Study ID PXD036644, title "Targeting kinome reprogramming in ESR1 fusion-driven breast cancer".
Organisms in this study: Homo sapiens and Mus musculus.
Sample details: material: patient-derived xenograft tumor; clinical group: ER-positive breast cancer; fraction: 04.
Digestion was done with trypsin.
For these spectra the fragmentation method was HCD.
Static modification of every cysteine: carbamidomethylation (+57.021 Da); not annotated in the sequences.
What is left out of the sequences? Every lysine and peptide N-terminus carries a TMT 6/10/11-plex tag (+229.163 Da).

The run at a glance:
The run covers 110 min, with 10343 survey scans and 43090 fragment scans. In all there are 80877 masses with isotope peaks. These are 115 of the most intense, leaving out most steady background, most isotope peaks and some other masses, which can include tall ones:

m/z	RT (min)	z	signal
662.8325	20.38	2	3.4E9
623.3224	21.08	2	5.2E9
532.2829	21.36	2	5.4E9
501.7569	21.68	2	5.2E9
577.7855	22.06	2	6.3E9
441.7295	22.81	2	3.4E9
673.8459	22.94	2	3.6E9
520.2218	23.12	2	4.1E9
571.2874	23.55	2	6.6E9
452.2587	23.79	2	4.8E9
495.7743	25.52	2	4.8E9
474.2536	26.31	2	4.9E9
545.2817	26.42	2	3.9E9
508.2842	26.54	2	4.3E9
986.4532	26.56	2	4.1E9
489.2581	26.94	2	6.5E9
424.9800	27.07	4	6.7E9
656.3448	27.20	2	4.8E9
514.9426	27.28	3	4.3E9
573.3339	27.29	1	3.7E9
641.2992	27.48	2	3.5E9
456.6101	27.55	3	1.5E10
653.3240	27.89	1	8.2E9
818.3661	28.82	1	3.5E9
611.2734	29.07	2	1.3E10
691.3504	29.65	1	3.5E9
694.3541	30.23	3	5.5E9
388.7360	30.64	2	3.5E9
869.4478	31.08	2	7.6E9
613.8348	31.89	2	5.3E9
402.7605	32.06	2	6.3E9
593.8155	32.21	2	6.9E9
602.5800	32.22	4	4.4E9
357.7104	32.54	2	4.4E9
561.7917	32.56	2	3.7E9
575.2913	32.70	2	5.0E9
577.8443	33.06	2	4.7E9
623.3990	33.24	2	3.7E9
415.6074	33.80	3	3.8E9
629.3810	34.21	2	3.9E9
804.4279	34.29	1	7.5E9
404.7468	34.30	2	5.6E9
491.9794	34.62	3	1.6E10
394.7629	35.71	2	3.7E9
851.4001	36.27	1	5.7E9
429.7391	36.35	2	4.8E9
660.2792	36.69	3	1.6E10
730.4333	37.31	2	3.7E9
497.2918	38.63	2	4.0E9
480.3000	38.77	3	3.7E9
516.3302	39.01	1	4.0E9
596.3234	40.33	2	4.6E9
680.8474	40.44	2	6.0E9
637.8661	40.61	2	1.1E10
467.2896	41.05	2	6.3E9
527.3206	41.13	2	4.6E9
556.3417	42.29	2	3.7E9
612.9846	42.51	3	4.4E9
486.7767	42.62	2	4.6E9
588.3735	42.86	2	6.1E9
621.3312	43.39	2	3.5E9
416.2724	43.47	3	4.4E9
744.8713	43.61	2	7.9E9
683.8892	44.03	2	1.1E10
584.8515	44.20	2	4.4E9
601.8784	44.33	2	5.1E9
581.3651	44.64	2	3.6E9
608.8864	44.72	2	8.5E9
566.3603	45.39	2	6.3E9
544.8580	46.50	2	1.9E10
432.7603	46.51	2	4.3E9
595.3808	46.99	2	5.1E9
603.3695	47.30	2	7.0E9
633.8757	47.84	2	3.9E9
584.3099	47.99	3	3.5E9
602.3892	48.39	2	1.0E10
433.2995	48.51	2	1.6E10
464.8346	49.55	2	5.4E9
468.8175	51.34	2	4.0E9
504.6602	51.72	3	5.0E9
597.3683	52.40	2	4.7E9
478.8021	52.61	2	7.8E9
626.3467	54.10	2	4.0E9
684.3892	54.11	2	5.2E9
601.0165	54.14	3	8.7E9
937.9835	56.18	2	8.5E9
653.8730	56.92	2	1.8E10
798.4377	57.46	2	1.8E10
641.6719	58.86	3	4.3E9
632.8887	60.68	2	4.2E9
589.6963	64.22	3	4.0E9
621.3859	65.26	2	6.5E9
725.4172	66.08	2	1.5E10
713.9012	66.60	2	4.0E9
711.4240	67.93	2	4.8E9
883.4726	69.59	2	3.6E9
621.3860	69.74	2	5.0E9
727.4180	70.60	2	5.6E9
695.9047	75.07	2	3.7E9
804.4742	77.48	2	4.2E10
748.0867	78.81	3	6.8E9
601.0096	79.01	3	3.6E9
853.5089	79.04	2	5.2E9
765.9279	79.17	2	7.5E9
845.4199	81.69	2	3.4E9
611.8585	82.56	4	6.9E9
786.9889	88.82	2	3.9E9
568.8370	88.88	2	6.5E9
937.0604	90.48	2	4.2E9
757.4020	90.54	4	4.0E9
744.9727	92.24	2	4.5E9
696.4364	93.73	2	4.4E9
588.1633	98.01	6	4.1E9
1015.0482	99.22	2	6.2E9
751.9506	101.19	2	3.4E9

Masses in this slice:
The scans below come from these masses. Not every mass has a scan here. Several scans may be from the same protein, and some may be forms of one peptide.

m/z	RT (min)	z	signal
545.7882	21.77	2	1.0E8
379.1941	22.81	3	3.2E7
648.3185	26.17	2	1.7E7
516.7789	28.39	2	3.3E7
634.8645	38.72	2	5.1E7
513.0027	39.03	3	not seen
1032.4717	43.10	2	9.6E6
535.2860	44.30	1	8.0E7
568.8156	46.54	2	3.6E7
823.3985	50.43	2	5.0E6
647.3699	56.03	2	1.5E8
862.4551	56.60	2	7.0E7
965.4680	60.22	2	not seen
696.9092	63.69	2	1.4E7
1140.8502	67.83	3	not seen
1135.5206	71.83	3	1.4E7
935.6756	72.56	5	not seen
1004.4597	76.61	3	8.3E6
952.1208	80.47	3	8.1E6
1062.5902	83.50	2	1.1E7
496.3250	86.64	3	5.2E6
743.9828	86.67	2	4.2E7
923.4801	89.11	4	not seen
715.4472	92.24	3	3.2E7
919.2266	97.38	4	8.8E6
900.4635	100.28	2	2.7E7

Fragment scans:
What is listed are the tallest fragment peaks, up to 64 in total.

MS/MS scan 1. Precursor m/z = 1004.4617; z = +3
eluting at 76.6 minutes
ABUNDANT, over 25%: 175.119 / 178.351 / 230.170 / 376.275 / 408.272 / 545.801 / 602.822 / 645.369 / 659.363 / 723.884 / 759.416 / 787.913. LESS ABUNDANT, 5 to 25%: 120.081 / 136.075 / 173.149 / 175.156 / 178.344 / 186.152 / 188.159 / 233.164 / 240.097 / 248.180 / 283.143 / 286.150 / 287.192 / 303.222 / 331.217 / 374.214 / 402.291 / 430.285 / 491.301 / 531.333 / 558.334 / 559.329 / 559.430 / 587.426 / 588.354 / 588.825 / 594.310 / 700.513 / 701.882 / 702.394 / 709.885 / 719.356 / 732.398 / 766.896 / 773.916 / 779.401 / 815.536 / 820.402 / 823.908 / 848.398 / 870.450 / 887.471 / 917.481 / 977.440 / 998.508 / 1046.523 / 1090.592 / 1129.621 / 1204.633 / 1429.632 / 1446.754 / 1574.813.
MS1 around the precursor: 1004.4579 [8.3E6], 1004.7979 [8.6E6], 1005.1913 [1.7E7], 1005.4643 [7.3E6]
Rank 1: TVECEEGSEDDESLREMVELAAQR
Chance of being right: 99%
Source protein: Cleavage and polyadenylation specificity factor subunit 3 (CPSF3, Q9UKF6, Homo sapiens)
Interpreted peaks: y1 +R = 175.119, y3 +AQ = 374.214, y5 +LA = 558.334, y8 +MVE = 917.481, y9 +E = 1046.523, y12²⁺ +SLR = 701.882, y14²⁺ +DE = 823.908, b1 +T = 331.217, b2 +V = 430.285, b3 +E = 559.329, b4 +C = 719.356, b5 +E = 848.398, b6 +E = 977.440, y2-NH3 = 286.150, a1 = 303.222, a2 = 402.291, a3 = 531.333, a5 = 820.402, whole tag = 230.170

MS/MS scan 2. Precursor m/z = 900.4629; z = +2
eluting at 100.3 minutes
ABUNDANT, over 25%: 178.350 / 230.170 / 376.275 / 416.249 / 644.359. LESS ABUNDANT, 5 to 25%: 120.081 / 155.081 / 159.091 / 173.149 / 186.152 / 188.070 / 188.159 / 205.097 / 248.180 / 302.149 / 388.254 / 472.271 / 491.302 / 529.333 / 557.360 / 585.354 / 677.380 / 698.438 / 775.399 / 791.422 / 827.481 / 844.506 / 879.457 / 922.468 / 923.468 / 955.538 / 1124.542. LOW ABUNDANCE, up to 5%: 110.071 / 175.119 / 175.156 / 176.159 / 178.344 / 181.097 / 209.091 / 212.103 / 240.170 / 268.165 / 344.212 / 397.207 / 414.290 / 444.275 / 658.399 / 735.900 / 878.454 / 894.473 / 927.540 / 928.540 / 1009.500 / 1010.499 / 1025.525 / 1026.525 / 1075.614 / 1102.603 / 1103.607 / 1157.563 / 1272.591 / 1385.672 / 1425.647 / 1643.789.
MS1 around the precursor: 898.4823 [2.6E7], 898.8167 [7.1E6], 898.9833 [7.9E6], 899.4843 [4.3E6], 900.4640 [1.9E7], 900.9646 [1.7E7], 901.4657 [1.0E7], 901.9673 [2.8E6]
Rank 1: WLDMFSNWDK
Chance of being right: 99%
Source protein: TBC1 domain family member 10B (TBC1D10B, Q4KMP7, Homo sapiens)
Interpreted peaks: y1 +K = 376.275, y2 +D = 491.302, y3 +W = 677.380, y4 +N = 791.422, y5 +S = 878.454, y6 +F = 1025.525, b1 +W = 416.249, b2 +L = 529.333, b3 +D = 644.359, b4 +M = 775.399, b5 +F = 922.468, b6 +S = 1009.500, a1 = 388.254, a5 = 894.473, F immonium = 120.081, W immonium = 159.091, whole tag = 230.170, b5 13C = 923.468, b6 13C = 1010.499

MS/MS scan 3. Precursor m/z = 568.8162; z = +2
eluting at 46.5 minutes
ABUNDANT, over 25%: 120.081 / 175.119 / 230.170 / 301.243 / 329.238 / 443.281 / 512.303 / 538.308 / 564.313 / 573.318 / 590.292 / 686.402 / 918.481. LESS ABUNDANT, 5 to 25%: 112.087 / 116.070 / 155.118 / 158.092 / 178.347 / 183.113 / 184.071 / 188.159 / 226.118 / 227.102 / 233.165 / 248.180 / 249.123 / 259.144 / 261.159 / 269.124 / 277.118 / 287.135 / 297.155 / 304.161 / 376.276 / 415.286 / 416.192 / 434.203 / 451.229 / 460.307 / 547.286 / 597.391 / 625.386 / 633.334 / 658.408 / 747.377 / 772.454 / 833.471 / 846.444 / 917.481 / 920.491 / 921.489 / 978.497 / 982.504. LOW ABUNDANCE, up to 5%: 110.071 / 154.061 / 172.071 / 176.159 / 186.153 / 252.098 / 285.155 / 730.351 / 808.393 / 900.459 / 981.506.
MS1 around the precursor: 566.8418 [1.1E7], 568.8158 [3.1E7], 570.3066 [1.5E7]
Rank 1: no reliable match

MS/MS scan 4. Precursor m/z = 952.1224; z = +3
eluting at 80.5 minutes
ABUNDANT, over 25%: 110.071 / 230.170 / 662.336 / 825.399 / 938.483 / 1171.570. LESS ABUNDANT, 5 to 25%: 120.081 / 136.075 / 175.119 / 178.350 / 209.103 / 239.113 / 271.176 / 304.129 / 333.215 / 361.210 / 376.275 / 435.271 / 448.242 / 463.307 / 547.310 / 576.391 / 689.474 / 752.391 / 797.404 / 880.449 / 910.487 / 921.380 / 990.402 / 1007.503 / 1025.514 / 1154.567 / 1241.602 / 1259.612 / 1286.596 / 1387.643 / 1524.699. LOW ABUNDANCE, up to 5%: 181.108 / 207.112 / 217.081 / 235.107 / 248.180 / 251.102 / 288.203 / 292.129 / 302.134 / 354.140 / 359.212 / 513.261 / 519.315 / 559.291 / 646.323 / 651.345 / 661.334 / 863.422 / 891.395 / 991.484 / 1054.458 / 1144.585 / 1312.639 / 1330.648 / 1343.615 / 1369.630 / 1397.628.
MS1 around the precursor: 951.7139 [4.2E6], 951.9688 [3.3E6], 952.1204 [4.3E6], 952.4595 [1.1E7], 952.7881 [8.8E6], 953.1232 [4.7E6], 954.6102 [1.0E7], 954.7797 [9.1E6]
Rank 1: MSVDYISFSAHTDYQQTSEFIR
Chance of being right: 99%
Source protein: Cleavage and polyadenylation specificity factor subunit 3 (CPSF3, Q9UKF6, Homo sapiens)
Interpreted peaks: y1 +R = 175.119, y2 +I = 288.203, y3 +F = 435.271, y5 +SE = 651.345, y6 +T = 752.391, y7 +Q = 880.449, y9 +YQ = 1171.570, y10 +D = 1286.596, y11 +T = 1387.643, y12 +H = 1524.699, b1 +M = 361.210, b2 +S = 448.242, b3 +V = 547.310, b4 +D = 662.336, b5 +Y = 825.399, b6 +I = 938.483, b7 +S = 1025.514, b9 +FS = 1259.612, b10 +A = 1330.648, y2-NH3 = 271.176, y7-NH3 = 863.422, y8-NH3 = 991.484, y11-H2O = 1369.630, b7-H2O = 1007.503, b8-H2O = 1154.567, b9-H2O = 1241.602, b10-H2O = 1312.639, a1 = 333.215, a3 = 519.315, a5 = 797.404, a6 = 910.487, int. AH-CO = 181.108, int. SF-CO = 207.112, int. AH = 209.103, int. TD = 217.081, int. SF = 235.107, int. HT = 239.113, int. YQ = 292.129, int. SVD = 302.134, int. HTD = 354.140, H immonium = 110.071, F immonium = 120.081, Y immonium = 136.075, whole tag = 230.170

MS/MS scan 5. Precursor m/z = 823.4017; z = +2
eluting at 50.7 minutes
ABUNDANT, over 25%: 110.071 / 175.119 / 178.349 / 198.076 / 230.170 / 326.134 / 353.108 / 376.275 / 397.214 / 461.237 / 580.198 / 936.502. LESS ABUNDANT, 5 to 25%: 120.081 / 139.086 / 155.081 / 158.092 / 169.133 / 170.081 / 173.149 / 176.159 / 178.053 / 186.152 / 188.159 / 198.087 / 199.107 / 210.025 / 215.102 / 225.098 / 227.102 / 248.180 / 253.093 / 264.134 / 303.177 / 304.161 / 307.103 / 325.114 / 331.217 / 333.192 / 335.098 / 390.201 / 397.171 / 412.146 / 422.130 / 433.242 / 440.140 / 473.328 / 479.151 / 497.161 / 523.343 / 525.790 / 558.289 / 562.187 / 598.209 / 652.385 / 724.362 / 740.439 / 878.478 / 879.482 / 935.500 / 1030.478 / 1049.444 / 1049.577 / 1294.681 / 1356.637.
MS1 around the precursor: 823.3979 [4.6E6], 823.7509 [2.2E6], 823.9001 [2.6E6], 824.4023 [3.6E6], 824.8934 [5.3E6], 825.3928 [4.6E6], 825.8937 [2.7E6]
Rank 1: unassigned

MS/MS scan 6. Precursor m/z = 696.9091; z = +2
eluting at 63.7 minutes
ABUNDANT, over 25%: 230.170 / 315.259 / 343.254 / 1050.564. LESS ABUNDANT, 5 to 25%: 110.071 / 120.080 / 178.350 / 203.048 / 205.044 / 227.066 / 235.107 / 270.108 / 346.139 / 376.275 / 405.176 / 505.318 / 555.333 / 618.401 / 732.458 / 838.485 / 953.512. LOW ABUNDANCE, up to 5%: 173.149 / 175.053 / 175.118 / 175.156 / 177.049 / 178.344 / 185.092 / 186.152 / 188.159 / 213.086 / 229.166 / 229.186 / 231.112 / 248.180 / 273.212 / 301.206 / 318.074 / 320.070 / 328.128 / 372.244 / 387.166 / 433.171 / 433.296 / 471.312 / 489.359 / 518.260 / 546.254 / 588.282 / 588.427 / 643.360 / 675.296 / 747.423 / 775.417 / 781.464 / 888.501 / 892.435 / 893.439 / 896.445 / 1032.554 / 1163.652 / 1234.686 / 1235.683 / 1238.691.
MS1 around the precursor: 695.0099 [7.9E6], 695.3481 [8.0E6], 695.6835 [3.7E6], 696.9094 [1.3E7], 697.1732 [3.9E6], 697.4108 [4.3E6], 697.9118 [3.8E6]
Rank 1: IPDGYLEK
Chance of being right: 99%
Source protein: Cyclin-dependent kinase 17 (CDK17, Q00537, Homo sapiens)
Interpreted peaks: y1 +K = 376.275, y2 +E = 505.318, y3 +L = 618.401, y4 +Y = 781.464, y5 +G = 838.485, y6 +D = 953.512, y7 +P = 1050.564, b1 +I = 343.254, b3 +PD = 555.333, b5 +GY = 775.417, b6 +L = 888.501, y7-H2O = 1032.554, a1 = 315.259, a5 = 747.423, int. PD-CO = 185.092, int. PD = 213.086, int. PDG = 270.108, int. PDGY = 433.171, int. PDGYL = 546.254, int. PDGYLE = 675.296, whole tag = 230.170

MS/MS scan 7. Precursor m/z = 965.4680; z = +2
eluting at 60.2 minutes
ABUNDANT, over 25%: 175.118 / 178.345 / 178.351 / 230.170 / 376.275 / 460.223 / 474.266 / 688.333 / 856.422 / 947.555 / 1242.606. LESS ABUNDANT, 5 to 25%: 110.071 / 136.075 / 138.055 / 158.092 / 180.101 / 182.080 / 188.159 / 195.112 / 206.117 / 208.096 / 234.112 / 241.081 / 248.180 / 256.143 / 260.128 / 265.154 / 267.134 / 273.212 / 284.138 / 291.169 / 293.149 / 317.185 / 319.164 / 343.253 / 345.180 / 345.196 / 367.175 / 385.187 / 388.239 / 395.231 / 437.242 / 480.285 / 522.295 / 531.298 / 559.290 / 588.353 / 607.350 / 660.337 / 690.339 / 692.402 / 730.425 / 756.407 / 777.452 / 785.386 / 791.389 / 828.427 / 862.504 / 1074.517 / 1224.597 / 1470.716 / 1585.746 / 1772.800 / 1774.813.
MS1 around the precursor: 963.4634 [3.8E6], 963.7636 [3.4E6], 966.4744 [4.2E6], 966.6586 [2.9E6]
Rank 1: DDVEPAPWTSEGIER
Chance of being right: 99%
Source protein: E3 ubiquitin-protein ligase UHRF2 (UHRF2, Q96PU4, Homo sapiens)
Interpreted peaks: y1 +R = 175.118, y4 +GIE = 474.266, y6 +SE = 690.339, y7 +T = 791.389, y9 +PW = 1074.517, y11 +PA = 1242.606, y13 +VE = 1470.716, y14 +D = 1585.746, b1 +D = 345.196, b2 +D = 460.223, b3 +V = 559.290, b4 +E = 688.333, b5 +P = 785.386, b6 +A = 856.422, y1-NH3 = 158.092, y11-H2O = 1224.597, a3 = 531.298, a4 = 660.337, a6 = 828.427, int. PWT-H2O = 367.175, int. PWT = 385.187, whole tag = 230.170

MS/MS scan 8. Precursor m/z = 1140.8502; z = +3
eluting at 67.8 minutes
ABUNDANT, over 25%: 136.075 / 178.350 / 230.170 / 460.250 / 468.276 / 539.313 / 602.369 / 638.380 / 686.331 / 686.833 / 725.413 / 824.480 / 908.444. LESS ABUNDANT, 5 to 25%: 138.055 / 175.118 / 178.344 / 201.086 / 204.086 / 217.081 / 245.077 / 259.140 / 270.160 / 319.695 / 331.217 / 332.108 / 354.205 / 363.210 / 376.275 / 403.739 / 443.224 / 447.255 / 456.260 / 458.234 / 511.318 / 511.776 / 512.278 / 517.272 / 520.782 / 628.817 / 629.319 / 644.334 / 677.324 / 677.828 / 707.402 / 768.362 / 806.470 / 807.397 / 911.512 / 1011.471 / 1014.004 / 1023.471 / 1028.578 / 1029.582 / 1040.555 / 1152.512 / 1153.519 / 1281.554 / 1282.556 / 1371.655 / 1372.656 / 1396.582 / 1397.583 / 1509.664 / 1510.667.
Rank 1: THAVSVSETDDYAEIIDEEDTYTM(ox)PSTR
Chance of being right: 90%
Source protein: Focal adhesion kinase 1 (PTK2, Q05397, Homo sapiens)
Interpreted peaks: y1 +R = 175.118, y4 +PST = 460.250, b1 +T = 331.217, b2 +H = 468.276, b3 +A = 539.313, b3²⁺ = 270.160, b4 +V = 638.380, b4²⁺ = 319.695, b5 +S = 725.413, b5²⁺ = 363.210, b6 +V = 824.480, b7 +S = 911.512, b7²⁺ = 456.260, b8 +E = 1040.555, b8²⁺ = 520.782, b10²⁺ +TD = 628.817, b11 +D = 1371.655, b11²⁺ = 686.331, y2-NH3 = 259.140, y4-NH3 = 443.224, y6-CH4SO = 644.334, y7-CH4SO = 807.397, y8-CH4SO = 908.444, y9-CH4SO = 1023.471, y10-CH4SO = 1152.512, y11-CH4SO = 1281.554, y12-CH4SO = 1396.582, y13-CH4SO = 1509.664, b5-H2O = 707.402, b5-H2O²⁺ = 354.205, b6-H2O = 806.470, b6-H2O²⁺ = 403.739, b7-H2O²⁺ = 447.255, b8-H2O²⁺ = 511.776, b11-H2O²⁺ = 677.324, a3 = 511.318, int. AE = 201.086, int. SE = 217.081, int. DE = 245.077, int. TDD = 332.108, Y immonium = 136.075, whole tag = 230.170, b10²⁺ 13C = 629.319, b11-H2O²⁺ 13C = 677.828, b11²⁺ 13C = 686.833, y10-CH4SO 13C = 1153.519, y11-CH4SO 13C = 1282.556, b11 13C = 1372.656, y12-CH4SO 13C = 1397.583

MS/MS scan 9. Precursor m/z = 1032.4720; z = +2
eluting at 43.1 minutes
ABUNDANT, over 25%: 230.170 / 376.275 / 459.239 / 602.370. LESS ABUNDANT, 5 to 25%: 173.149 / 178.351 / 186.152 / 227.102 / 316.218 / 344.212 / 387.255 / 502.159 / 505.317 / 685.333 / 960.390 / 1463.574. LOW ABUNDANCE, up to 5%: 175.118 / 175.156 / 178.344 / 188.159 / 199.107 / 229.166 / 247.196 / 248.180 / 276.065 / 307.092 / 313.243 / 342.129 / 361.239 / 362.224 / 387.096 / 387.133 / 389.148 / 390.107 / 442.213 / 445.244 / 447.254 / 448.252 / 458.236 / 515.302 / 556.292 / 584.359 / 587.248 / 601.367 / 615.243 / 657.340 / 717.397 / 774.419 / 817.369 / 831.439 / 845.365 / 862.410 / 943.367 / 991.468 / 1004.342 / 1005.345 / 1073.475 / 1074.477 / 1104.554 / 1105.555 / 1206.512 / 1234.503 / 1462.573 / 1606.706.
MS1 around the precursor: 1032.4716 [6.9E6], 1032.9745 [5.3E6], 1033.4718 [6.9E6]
Rank 1: NDPECDLCGGDPEK
Chance of being right: 99%
Source protein: E3 ubiquitin-protein ligase UHRF2 (UHRF2, Q96PU4, Homo sapiens)
Interpreted peaks: y1 +K = 376.275, y2 +E = 505.317, y3 +P = 602.370, y4 +D = 717.397, y5 +G = 774.419, y6 +G = 831.439, y7 +C = 991.468, y8 +L = 1104.554, b1 +N = 344.212, b2 +D = 459.239, b3 +P = 556.292, b4 +E = 685.333, b5 +C = 845.365, b6 +D = 960.390, b7 +L = 1073.475, b11 = 1462.573, y3-H2O = 584.359, b2-NH3 = 442.213, b6-NH3 = 943.367, a1 = 316.218, a4 = 657.340, a5 = 817.369, int. PE-CO = 199.107, int. PE = 227.102, int. CD = 276.065, int. DPE = 342.129, int. PEC = 387.133, int. CDL = 389.148, int. CGGD = 390.107, int. DPEC = 502.159, int. PECDL = 615.243, whole tag = 230.170

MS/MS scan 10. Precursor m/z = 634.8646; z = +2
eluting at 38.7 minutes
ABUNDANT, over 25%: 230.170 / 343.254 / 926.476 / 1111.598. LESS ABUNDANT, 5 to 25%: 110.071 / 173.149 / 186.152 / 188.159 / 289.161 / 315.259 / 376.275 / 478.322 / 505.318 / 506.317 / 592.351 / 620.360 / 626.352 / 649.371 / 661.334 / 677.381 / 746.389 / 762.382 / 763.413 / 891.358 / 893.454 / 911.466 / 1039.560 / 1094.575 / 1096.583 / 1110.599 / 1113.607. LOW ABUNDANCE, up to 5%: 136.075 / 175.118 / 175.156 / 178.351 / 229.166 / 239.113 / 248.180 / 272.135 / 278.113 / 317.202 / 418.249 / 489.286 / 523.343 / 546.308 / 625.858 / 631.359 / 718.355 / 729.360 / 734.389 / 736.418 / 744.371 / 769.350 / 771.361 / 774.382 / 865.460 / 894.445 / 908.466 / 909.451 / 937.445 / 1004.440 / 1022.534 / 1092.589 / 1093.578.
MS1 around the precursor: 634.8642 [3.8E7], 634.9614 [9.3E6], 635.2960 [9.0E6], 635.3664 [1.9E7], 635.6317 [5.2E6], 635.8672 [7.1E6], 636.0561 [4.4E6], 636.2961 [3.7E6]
Rank 1: LYNGSEK
Chance of being right: 99%
Source protein: Oxysterol-binding protein-related protein 8 (Osbpl8, B9EJ86, Mus musculus)
Interpreted peaks: y1 +K = 376.275, y2 +E = 505.318, y3 +S = 592.351, y4 +G = 649.371, y5 +N = 763.413, y6 +Y = 926.476, b1 +L = 343.254, b2 +Y = 506.317, b3 +N = 620.360, b4 +G = 677.381, b6 +SE = 893.454, y4-H2O = 631.359, y6-H2O = 908.466, y6-NH3 = 909.451, a1 = 315.259, a2 = 478.322, a6 = 865.460, parent-H2O²⁺ = 625.858, parent-NH3²⁺ = 626.352, int. YN = 278.113, Y immonium = 136.075, whole tag = 230.170

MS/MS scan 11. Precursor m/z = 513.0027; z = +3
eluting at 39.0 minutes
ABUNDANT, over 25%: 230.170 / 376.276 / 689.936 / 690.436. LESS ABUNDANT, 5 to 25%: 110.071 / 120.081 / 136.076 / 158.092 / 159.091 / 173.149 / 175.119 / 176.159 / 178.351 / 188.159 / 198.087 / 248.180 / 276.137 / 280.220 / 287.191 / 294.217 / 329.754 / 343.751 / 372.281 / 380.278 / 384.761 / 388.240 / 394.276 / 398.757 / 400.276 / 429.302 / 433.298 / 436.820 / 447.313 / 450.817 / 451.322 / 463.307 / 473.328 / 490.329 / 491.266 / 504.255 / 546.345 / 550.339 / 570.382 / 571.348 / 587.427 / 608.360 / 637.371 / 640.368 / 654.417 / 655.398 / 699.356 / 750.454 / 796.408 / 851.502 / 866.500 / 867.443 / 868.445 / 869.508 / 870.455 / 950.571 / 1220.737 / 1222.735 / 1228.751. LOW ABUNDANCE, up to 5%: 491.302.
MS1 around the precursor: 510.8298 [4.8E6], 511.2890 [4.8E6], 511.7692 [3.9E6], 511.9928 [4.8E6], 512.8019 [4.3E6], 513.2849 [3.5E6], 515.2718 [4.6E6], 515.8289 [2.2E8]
Rank 1: KVTLSSSK
Chance of being right: 99%
Source protein: WASH complex subunit 2A (WASHC2A, Q641Q2, Homo sapiens)
Interpreted peaks: y1 +K = 376.276, y2 +S = 463.307, y3 +S = 550.339, y4 +S = 637.371, y5 +L = 750.454, y6 +T = 851.502, y7 +V = 950.571, b1 +K = 587.427, b1²⁺ = 294.217, b2²⁺ +V = 343.751, b3²⁺ +T = 394.276, b4²⁺ +L = 450.817, whole tag = 230.170, b4²⁺ 13C = 451.322

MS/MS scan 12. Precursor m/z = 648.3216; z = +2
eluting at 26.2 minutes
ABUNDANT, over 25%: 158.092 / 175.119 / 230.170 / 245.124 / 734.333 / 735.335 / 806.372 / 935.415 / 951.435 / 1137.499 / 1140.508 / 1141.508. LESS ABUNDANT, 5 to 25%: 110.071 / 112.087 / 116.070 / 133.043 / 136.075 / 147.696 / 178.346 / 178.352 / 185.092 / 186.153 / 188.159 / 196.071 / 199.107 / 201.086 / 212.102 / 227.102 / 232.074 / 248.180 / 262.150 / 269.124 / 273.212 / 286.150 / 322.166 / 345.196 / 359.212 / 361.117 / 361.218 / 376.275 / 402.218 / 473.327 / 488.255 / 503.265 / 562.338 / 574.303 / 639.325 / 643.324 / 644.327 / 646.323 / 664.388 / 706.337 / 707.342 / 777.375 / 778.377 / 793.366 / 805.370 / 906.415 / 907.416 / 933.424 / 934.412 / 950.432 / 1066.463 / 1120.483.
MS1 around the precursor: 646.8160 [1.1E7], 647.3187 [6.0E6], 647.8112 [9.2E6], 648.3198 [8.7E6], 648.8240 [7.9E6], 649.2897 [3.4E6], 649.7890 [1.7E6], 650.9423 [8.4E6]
Rank 1: DGTACAEVSR isolated at M+1
Chance of being right: 90%
Other contenders: EETGPSYQR (prob. 5%)
More than one peptide fits the precursor and some of the fragments.
Source protein: Lanosterol synthase (LSS, P48449, Homo sapiens)
Interpreted peaks for the first candidate: y1 +R = 175.119, y2 +S = 262.150, y3 +V = 361.218, y9 = 950.432, b1 +D = 345.196, b2 +G = 402.218, b3 +T = 503.265, b4 +A = 574.303, b5 +C = 734.333, b6 +A = 805.370, b7 +E = 934.412, y1-NH3 = 158.092, y2-NH3 = 245.124, a5 = 706.337, a6 = 777.375, a7 = 906.415, int. CAE = 361.117, R-NH3 immonium = 112.087, C(cam) immonium = 133.043, whole tag = 230.170, a5 13C = 707.342, b5 13C = 735.335, a6 13C = 778.377, b6 13C = 806.372, a7 13C = 907.416, b7 13C = 935.415, y9 13C = 951.435

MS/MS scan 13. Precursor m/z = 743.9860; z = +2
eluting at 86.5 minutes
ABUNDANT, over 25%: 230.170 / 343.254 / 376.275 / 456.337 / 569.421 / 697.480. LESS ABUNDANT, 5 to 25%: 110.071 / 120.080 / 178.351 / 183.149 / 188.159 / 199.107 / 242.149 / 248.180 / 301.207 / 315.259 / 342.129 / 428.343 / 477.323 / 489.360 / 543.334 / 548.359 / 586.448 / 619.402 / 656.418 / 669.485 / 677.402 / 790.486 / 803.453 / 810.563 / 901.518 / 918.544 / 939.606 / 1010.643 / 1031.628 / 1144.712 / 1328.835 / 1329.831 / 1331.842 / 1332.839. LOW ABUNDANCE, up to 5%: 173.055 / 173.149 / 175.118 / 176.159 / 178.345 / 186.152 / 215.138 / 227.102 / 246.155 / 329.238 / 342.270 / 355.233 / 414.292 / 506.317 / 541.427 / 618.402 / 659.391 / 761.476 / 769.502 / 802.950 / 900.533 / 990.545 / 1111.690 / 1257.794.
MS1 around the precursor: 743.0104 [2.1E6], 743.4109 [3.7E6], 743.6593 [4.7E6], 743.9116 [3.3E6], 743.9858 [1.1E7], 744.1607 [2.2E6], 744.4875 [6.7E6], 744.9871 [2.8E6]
Rank 1: LLLQLEATK
Chance of being right: 99%
Source protein: Dynactin subunit 2 (Dctn2, Q99KJ8, Mus musculus)
Interpreted peaks: y1 +K = 376.275, y2 +T = 477.323, y3 +A = 548.359, y4 +E = 677.402, y5 +L = 790.486, y6 +Q = 918.544, y7 +L = 1031.628, y8 +L = 1144.712, b1 +L = 343.254, b2 +L = 456.337, b3 +L = 569.421, b4 +Q = 697.480, b5 +L = 810.563, b6 +E = 939.606, b7 +A = 1010.643, b8 +T = 1111.690, y4-H2O = 659.391, y6-H2O = 900.533, y6-NH3 = 901.518, a1 = 315.259, a2 = 428.343, a3 = 541.427, a4 = 669.485, int. LQ = 242.149, int. LLQ = 355.233, whole tag = 230.170

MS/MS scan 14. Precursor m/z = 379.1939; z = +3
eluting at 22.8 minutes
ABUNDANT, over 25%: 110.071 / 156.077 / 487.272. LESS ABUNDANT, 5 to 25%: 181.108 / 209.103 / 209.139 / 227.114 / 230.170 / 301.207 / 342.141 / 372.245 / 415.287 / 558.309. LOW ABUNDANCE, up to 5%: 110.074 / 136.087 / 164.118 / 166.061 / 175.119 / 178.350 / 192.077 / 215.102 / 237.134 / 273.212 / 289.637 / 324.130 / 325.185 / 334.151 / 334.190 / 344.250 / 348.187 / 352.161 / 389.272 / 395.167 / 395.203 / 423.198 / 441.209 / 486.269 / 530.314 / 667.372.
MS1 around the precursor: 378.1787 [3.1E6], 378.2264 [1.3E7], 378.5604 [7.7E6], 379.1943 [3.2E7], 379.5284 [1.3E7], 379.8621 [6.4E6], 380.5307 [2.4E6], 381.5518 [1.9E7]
Rank 1: AADAHVDAH
Chance of being right: 99%
Source protein: Adenosine kinase (Adk, P55264, Mus musculus)
Interpreted peaks: y1 +H = 156.077, y2 +A = 227.114, y3 +D = 342.141, y4 +V = 441.209, y5²⁺ +H = 289.637, b1 +A = 301.207, b2 +A = 372.245, b3 +D = 487.272, b4 +A = 558.309, b5²⁺ +H = 348.187, y2-H2O = 209.103, y3-H2O = 324.130, y4-H2O = 423.198, a1 = 273.212, a2 = 344.250, a4 = 530.314, int. HV-CO = 209.139, int. VD = 215.102, int. HV = 237.134, int. HVD = 352.161, int. ADAH = 395.167, H immonium = 110.071, whole tag = 230.170

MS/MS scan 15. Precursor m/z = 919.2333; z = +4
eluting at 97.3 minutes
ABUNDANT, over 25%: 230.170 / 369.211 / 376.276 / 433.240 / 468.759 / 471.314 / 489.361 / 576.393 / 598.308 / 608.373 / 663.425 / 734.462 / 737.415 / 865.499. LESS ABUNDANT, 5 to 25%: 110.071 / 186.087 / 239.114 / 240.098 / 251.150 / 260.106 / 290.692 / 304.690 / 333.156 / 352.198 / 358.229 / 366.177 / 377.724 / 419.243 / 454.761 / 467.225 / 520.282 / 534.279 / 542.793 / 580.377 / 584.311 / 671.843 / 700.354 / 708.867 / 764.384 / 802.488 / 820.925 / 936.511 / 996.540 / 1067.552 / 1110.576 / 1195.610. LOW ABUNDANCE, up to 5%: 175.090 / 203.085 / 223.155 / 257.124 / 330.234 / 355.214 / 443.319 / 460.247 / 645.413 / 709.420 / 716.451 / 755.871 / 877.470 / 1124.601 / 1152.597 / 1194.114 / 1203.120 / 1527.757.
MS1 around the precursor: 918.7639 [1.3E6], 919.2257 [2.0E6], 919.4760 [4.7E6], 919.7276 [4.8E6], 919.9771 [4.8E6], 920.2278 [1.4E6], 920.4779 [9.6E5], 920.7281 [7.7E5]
Rank 1: QLHEQAMQFGQLLTHLDTTQQMMASSLK
Chance of being right: 90%
Source protein: Dynactin subunit 2 (Dctn2, Q99KJ8, Mus musculus)
Interpreted peaks: y1 +K = 376.276, y2 +L = 489.361, y3 +S = 576.393, y4 +S = 663.425, y5 +A = 734.462, y6 +M = 865.499, y7 +M = 996.540, y8 +Q = 1124.601, b1 +Q = 358.229, b2 +L = 471.314, b3 +H = 608.373, b3²⁺ = 304.690, b4 +E = 737.415, b4²⁺ = 369.211, b5²⁺ +Q = 433.240, b6 +A = 936.511, b6²⁺ = 468.759, b7 +M = 1067.552, b7²⁺ = 534.279, b8 +Q = 1195.610, b8²⁺ = 598.308, b9²⁺ +F = 671.843, b10²⁺ +G = 700.354, b11 +Q = 1527.757, b11²⁺ = 764.384, b12²⁺ +L = 820.925, b13²⁺ +L = 877.470, b17²⁺ = 1110.576, y4-H2O = 645.413, y5-H2O = 716.451, b6-NH3²⁺ = 460.247, b11-NH3²⁺ = 755.871, b18-NH3²⁺ = 1152.597, b19-NH3²⁺ = 1203.120, a1 = 330.234, a2 = 443.319, a3 = 580.377, a4 = 709.420, int. AM-CO = 175.090, int. GQ = 186.087, int. AM = 203.085, int. LH-CO = 223.155, int. TH = 239.114, int. LH = 251.150, int. QQ = 257.124, int. MQ = 260.106, int. QFG = 333.156, int. LTH = 352.198, int. HLD = 366.177, int. THLD = 467.225, H immonium = 110.071, whole tag = 230.170

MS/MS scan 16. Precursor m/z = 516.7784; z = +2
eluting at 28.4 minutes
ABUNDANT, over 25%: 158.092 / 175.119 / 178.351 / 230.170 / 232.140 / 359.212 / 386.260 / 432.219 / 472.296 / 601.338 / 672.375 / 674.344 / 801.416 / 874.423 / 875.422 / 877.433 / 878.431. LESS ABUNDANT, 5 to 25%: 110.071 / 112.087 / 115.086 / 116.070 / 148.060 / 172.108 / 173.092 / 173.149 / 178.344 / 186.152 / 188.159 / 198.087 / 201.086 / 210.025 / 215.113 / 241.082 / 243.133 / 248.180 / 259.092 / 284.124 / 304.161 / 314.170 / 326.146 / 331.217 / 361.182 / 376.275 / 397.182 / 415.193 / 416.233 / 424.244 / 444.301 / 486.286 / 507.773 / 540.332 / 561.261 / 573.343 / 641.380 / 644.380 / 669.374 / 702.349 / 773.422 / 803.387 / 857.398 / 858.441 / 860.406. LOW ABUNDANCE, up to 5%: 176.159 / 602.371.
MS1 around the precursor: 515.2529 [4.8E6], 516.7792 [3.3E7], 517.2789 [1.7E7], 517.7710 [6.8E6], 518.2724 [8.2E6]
Rank 1: ELEAEGR
Chance of being right: 99%
Source protein: Intraflagellar transport protein 172 homolog (IFT172, Q9UG01, Homo sapiens)
Interpreted peaks: y1 +R = 175.119, y2 +G = 232.140, y3 +E = 361.182, y4 +A = 432.219, y5 +E = 561.261, y6 +L = 674.344, b1 +E = 359.212, b2 +L = 472.296, b3 +E = 601.338, b4 +A = 672.375, b5 +E = 801.416, b6 +G = 858.441, y1-NH3 = 158.092, y2-NH3 = 215.113, y4-NH3 = 415.193, a1 = 331.217, a2 = 444.301, a3 = 573.343, a4 = 644.380, a5 = 773.422, parent-H2O²⁺ = 507.773, int. EA-CO = 173.092, int. EA = 201.086, int. LE = 243.133, int. LEA = 314.170, R-NH3 immonium = 112.087, whole tag = 230.170

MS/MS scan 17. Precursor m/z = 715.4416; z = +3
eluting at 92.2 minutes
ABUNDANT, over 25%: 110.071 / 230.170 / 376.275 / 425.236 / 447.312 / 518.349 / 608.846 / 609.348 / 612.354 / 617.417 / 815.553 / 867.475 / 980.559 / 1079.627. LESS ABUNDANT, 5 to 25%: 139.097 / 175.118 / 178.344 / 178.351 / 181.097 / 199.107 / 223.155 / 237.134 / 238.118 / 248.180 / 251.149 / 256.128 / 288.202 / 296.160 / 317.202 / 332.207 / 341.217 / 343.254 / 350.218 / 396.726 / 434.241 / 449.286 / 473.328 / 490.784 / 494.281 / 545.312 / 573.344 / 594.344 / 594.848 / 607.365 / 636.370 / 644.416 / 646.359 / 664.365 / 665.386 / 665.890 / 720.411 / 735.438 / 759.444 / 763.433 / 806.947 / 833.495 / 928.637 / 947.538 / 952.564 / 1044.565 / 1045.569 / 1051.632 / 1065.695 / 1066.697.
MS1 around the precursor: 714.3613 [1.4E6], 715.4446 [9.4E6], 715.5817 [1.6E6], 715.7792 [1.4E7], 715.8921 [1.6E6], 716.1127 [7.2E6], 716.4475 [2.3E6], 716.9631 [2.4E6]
Rank 1: SPPTPTGLVHLVVVAAK
Chance of being right: 99%
Source protein: Uncharacterized protein KIAA2013 (KIAA2013, Q8IYS2, Homo sapiens)
Interpreted peaks: y1 +K = 376.275, y2 +A = 447.312, y3 +A = 518.349, y4 +V = 617.417, y6 +VV = 815.553, y7 +L = 928.637, y8 +H = 1065.695, b1 +S = 317.202, b4 +PPT = 612.354, b7 +PTG = 867.475, b8 +L = 980.559, b9 +V = 1079.627, b10²⁺ +H = 608.846, b11²⁺ +L = 665.386, b4-H2O = 594.344, a8 = 952.564, a9 = 1051.632, int. PT-H2O = 181.097, int. PT = 199.107, int. HL-CO = 223.155, int. VH = 237.134, int. PTG-H2O = 238.118, int. HL = 251.149, int. PTG = 256.128, int. PPT = 296.160, int. VVAA = 341.217, int. LVH = 350.218, int. VHLV = 449.286, H immonium = 110.071, whole tag = 230.170, b10²⁺ 13C = 609.348, b11²⁺ 13C = 665.890, y8 13C = 1066.697

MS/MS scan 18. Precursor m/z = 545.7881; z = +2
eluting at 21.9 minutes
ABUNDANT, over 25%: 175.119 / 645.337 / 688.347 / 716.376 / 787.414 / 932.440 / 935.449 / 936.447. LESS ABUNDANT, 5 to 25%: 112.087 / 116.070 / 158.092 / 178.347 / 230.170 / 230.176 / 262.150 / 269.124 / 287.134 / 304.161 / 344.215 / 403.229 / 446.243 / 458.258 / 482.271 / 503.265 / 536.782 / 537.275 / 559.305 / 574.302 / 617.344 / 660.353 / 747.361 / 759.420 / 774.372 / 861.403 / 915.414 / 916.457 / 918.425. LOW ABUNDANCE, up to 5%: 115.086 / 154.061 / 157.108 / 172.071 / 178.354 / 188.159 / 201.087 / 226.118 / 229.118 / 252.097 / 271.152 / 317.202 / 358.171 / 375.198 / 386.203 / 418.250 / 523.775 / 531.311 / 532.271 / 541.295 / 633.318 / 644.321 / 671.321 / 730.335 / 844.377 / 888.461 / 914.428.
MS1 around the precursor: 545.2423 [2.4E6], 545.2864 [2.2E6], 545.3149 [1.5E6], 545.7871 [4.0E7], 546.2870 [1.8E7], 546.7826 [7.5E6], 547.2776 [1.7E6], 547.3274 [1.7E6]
Rank 1: SEGAAAAER
Chance of being right: 98%
Source protein: Ubiquitin carboxyl-terminal hydrolase 8 (Usp8, Q80U87, Mus musculus)
Interpreted peaks: y1 +R = 175.119, y2 +E = 304.161, y3 +A = 375.198, y8 = 774.372, b1 +S = 317.202, b2 +E = 446.243, b3 +G = 503.265, b4 +A = 574.302, b5 +A = 645.337, b6 +A = 716.376, b7 +A = 787.414, b8 +E = 916.457, y1-H2O = 157.108, y1-NH3 = 158.092, y2-NH3 = 287.134, y3-NH3 = 358.171, a2 = 418.250, a5 = 617.344, a7 = 759.420, a8 = 888.461, parent-H2O²⁺ = 536.782, parent-NH3²⁺ = 537.275, R-NH3 immonium = 112.087, whole tag = 230.170
Looks chimeric with: NNTEVER/2 at m/z 545.79, with y3 = 403.229, b2 = 458.258, y4 = 532.271, b3 = 559.305, y5 = 633.318, b4 = 688.347, y6 = 747.361

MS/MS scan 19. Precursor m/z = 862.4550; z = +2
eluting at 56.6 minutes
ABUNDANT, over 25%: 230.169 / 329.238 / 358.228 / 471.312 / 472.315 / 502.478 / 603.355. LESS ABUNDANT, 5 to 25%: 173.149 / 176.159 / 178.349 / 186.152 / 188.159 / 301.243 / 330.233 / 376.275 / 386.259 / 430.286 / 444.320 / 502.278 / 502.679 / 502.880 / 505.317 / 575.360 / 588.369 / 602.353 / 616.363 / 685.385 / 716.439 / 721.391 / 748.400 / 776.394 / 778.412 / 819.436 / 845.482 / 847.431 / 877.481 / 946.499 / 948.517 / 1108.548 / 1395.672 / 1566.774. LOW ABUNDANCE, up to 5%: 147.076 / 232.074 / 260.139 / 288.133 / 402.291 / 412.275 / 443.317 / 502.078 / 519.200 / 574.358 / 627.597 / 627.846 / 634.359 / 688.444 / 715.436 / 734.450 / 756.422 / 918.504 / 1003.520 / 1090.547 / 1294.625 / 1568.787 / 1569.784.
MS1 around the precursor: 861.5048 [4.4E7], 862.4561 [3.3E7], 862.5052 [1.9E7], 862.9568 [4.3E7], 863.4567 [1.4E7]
Rank 1: VTWCAVGSEEK
Chance of being right: 99%
Source protein: Lactotransferrin (Ltf, P08071, Mus musculus)
Interpreted peaks: y1 +K = 376.275, y2 +E = 505.317, y3 +E = 634.359, y4 +S = 721.391, y5 +G = 778.412, y6 +V = 877.481, y7 +A = 948.517, y8 +C = 1108.548, y9 +W = 1294.625, y10 +T = 1395.672, b1 +V = 329.238, b2 +T = 430.286, b3 +W = 616.363, b4 +C = 776.394, b5 +A = 847.431, b6 +V = 946.499, b7 +G = 1003.520, b8 +S = 1090.547, b2-H2O = 412.275, a1 = 301.243, a2 = 402.291, a3 = 588.369, a4 = 748.400, a5 = 819.436, a6 = 918.504, int. TWCA = 519.200, whole tag = 230.169

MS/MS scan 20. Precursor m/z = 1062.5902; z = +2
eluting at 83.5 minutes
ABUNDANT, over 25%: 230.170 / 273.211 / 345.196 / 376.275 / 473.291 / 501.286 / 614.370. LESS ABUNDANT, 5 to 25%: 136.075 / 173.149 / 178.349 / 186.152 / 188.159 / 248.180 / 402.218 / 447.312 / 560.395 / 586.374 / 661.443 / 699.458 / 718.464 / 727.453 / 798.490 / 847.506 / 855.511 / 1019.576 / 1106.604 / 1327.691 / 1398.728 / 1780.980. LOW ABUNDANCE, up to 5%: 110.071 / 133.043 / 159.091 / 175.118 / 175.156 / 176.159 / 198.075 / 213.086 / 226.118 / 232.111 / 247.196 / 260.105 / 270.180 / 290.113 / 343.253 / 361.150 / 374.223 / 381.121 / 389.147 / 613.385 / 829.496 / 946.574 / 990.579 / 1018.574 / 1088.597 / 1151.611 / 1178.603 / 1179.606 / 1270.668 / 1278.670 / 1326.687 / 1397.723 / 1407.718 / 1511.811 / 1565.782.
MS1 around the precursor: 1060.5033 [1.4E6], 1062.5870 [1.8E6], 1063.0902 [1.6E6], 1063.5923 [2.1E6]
Rank 1: N(deam)GVIIAGYCVEGTLAK
Chance of being right: 99%
Source protein: Cleavage and polyadenylation specificity factor subunit 3 (CPSF3, Q9UKF6, Homo sapiens)
Interpreted peaks: y1 +K = 376.275, y2 +A = 447.312, y3 +L = 560.395, y4 +T = 661.443, y5 +G = 718.464, y6 +E = 847.506, y7 +V = 946.574, y8 +C = 1106.604, y10 +GY = 1326.687, y11 +A = 1397.723, b1 +N(deam) = 345.196, b2 +G = 402.218, b3 +V = 501.286, b4 +I = 614.370, b5 +I = 727.453, b6 +A = 798.490, b7 +G = 855.511, b8 +Y = 1018.574, b9 +C = 1178.603, y6-H2O = 829.496, y8-H2O = 1088.597, a2 = 374.223, a3 = 473.291, a4 = 586.374, a5 = 699.458, a8 = 990.579, int. CV-CO = 232.111, int. CV = 260.105, int. GVI = 270.180, int. GYC = 381.121, int. CVE = 389.147, C(cam) immonium = 133.043, Y immonium = 136.075, whole tag = 230.170, b8 13C = 1019.576, b9 13C = 1179.606, y10 13C = 1327.691

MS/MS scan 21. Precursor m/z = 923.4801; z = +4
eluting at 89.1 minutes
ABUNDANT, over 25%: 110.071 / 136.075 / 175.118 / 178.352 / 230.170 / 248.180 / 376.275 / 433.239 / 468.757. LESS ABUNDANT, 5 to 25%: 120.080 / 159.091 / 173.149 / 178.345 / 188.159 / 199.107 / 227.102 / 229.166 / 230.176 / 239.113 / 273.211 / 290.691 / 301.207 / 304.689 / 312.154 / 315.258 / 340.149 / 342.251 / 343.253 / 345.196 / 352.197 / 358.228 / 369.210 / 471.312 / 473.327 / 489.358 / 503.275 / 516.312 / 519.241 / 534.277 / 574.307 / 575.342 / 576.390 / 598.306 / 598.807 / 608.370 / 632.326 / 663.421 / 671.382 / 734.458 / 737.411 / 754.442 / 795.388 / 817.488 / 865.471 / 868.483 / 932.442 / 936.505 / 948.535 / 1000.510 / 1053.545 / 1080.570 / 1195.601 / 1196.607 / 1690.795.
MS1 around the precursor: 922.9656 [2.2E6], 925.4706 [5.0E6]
Rank 1: QLHEQAMQFGQLLTHLDTTQQMM(ox)ASSLK isolated at M+1
Chance of being right: 40%
Other contenders: QLHEQAMQFGQLLTHLDTTQQM(ox)MASSLK isolated at M+1 (prob. 40%)
The peaks do not settle the modification site.
Source protein: Dynactin subunit 2 (Dctn2, Q99KJ8, Mus musculus)
Interpreted peaks for the first candidate: y1 +K = 376.275, y2 +L = 489.358, y3 +S = 576.390, y4 +S = 663.421, y5 +A = 734.458, b1 +Q = 358.228, b2 +L = 471.312, b3 +H = 608.370, b3²⁺ = 304.689, b4 +E = 737.411, b4²⁺ = 369.210, b5 +Q = 865.471, b5²⁺ = 433.239, b6 +A = 936.505, b6²⁺ = 468.757, b7²⁺ +M = 534.277, b8 +Q = 1195.601, b8²⁺ = 598.306, y7-CH4SO = 948.535, int. LTH = 352.197, H immonium = 110.071, F immonium = 120.080, whole tag = 230.170, b8²⁺ 13C = 598.807, b8 13C = 1196.607

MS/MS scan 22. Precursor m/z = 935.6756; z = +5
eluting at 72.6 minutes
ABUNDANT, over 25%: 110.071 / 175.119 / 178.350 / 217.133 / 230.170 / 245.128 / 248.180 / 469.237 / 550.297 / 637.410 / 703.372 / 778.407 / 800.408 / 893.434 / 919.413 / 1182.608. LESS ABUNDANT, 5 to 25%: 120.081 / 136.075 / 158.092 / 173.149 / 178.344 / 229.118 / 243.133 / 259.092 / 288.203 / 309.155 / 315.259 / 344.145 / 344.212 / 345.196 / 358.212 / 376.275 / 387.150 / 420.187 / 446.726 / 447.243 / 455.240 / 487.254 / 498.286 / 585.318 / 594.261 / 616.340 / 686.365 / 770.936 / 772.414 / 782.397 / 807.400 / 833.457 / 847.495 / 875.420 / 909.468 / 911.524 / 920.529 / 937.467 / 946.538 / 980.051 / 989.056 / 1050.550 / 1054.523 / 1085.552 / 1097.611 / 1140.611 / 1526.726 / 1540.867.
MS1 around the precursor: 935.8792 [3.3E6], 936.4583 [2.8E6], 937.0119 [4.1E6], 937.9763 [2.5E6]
Rank 1: NPGSTNHIPFLEESPCGSQISSEHSVIKPPLGDSPGSLSR isolated at M+1
Chance of being right: 80%
Other contenders: NPGSTNHIPFLEESPCGSQ(deam)ISSEHSVIKPPLGDSPGSLSR (prob. 10%)
Either deamidation, or the instrument picked a heavier isotope.
Source protein: WD repeat-containing protein 47 (WDR47, O94967, Homo sapiens)
Interpreted peaks for the first candidate: y1 +R = 175.119, y6 = 616.340, y7 +S = 703.372, y9 +GD = 875.420, y11 +PL = 1085.552, y12 +P = 1182.608, b1 +N = 344.212, b3 +PG = 498.286, b4 +S = 585.318, b5 +T = 686.365, b6 +N = 800.408, b7 +H = 937.467, b7²⁺ = 469.237, b8 +I = 1050.550, y1-NH3 = 158.092, y3-NH3 = 358.212, y17-NH3²⁺ = 980.051, b6-H2O = 782.397, a6 = 772.414, a7 = 909.468, int. PF-CO = 217.133, int. LE = 243.133, int. PF = 245.128, int. EE = 259.092, int. PFLE = 487.254, int. PGSTNH = 594.261, H immonium = 110.071, F immonium = 120.081, whole tag = 230.170

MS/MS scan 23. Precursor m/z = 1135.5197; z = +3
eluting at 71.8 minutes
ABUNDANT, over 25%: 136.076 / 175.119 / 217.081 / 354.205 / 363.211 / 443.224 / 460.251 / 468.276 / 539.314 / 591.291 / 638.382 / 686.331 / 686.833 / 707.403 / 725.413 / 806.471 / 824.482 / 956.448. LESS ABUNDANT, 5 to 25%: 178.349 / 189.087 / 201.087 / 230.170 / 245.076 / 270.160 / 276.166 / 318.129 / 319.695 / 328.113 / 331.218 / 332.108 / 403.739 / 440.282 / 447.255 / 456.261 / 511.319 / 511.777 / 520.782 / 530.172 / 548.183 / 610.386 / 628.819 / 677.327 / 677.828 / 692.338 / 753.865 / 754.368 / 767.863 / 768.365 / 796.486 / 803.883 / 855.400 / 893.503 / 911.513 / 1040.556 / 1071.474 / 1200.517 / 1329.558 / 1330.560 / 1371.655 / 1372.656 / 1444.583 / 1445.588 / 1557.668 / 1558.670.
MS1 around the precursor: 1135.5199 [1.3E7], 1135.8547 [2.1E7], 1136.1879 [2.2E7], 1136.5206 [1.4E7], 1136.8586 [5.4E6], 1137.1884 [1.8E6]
Relative to scan 8, the neutral mass is about 15.99 Da lighter. The peaks in common include scan 8's b7²⁺, b8, b8²⁺, b10²⁺, b11, b11²⁺, y1 and y4.
Rank 1: THAVSVSETDDYAEIIDEEDTYTMPSTR
Chance of being right: 99%
Source protein: Focal adhesion kinase 1 (PTK2, Q05397, Homo sapiens)
Interpreted peaks: y1 +R = 175.119, y2 +T = 276.166, y4 +PS = 460.251, y5 +M = 591.291, y6 +T = 692.338, y7 +Y = 855.400, y8 +T = 956.448, y9 +D = 1071.474, y10 +E = 1200.517, y11 +E = 1329.558, y12 +D = 1444.583, y13 +I = 1557.668, b1 +T = 331.218, b2 +H = 468.276, b3 +A = 539.314, b3²⁺ = 270.160, b4 +V = 638.382, b4²⁺ = 319.695, b5 +S = 725.413, b5²⁺ = 363.211, b6 +V = 824.482, b7 +S = 911.513, b7²⁺ = 456.261, b8 +E = 1040.556, b8²⁺ = 520.782, b10²⁺ +TD = 628.819, b11 +D = 1371.655, b11²⁺ = 686.331, b12²⁺ +Y = 767.863, y4-NH3 = 443.224, b5-H2O = 707.403, b5-H2O²⁺ = 354.205, b6-H2O = 806.471, b6-H2O²⁺ = 403.739, b7-H2O = 893.503, b7-H2O²⁺ = 447.255, b8-H2O²⁺ = 511.777, b11-H2O²⁺ = 677.327, a2 = 440.282, a3 = 511.319, a4 = 610.386, a6 = 796.486, int. ST = 189.087, int. AE = 201.087, int. SE = 217.081, int. DE = 245.076, int. SET = 318.129, int. TDD = 332.108, Y immonium = 136.076, whole tag = 230.170, b11-H2O²⁺ 13C = 677.828, b11²⁺ 13C = 686.833, b12²⁺ 13C = 768.365, y11 13C = 1330.560, b11 13C = 1372.656, y12 13C = 1445.588, y13 13C = 1558.670

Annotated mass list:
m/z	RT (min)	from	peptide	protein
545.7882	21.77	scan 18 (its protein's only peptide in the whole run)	SEGAAAAER	Usp8 (rests on one peptide)
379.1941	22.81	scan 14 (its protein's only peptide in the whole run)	AADAHVDAH	Adk (rests on one peptide)
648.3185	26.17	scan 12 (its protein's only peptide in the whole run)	DGTACAEVSR isolated at M+1	LSS (rests on one peptide)
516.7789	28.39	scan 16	ELEAEGR	IFT172
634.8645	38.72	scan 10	LYNGSEK	Osbpl8
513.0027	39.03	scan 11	KVTLSSSK	WASHC2A
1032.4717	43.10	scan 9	NDPECDLCGGDPEK	UHRF2
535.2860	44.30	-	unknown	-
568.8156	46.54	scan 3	unknown	-
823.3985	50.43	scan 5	unknown	-
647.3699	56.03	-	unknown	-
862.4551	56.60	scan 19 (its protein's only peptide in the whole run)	VTWCAVGSEEK	Ltf (rests on one peptide)
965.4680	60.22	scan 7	DDVEPAPWTSEGIER	UHRF2
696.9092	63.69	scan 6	IPDGYLEK	CDK17
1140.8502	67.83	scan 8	THAVSVSETDDYAEIIDEEDTYTM(ox)PSTR	PTK2
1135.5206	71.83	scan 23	THAVSVSETDDYAEIIDEEDTYTMPSTR	PTK2
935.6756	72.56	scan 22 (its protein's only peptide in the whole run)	NPGSTNHIPFLEESPCGSQISSEHSVIKPPLGDSPGSLSR isolated at M+1 (uncertain)	WDR47 (rests on one peptide)
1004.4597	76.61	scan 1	TVECEEGSEDDESLREMVELAAQR	CPSF3
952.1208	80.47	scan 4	MSVDYISFSAHTDYQQTSEFIR	CPSF3
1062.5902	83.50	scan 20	N(deam)GVIIAGYCVEGTLAK	CPSF3
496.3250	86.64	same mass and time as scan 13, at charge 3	LLLQLEATK	Dctn2
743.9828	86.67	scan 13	LLLQLEATK	Dctn2
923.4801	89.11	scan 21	QLHEQAMQFGQLLTHLDTTQQMM(ox)ASSLK isolated at M+1 (site uncertain)	Dctn2
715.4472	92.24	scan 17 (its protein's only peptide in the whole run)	SPPTPTGLVHLVVVAAK	KIAA2013 (rests on one peptide)
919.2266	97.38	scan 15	QLHEQAMQFGQLLTHLDTTQQMMASSLK	Dctn2
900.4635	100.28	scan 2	WLDMFSNWDK	TBC1D10B

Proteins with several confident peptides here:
- Scans 1, 4 and 20: 3 peptides of Cleavage and polyadenylation specificity factor subunit 3 (CPSF3, Q9UKF6, Homo sapiens). These scans cover residues 350-365, 386-407 and 652-675 of its 684 residues.
- Scans 7 and 9: 2 peptides of E3 ubiquitin-protein ligase UHRF2 (UHRF2, Q96PU4, Homo sapiens). These scans cover residues 327-340 and 613-627 of its 802 residues.
- Scans 13, 15 and 21: 2 peptides of Dynactin subunit 2 (Dctn2, Q99KJ8, Mus musculus). These scans cover residues 177-185 and 339-366 of its 402 residues.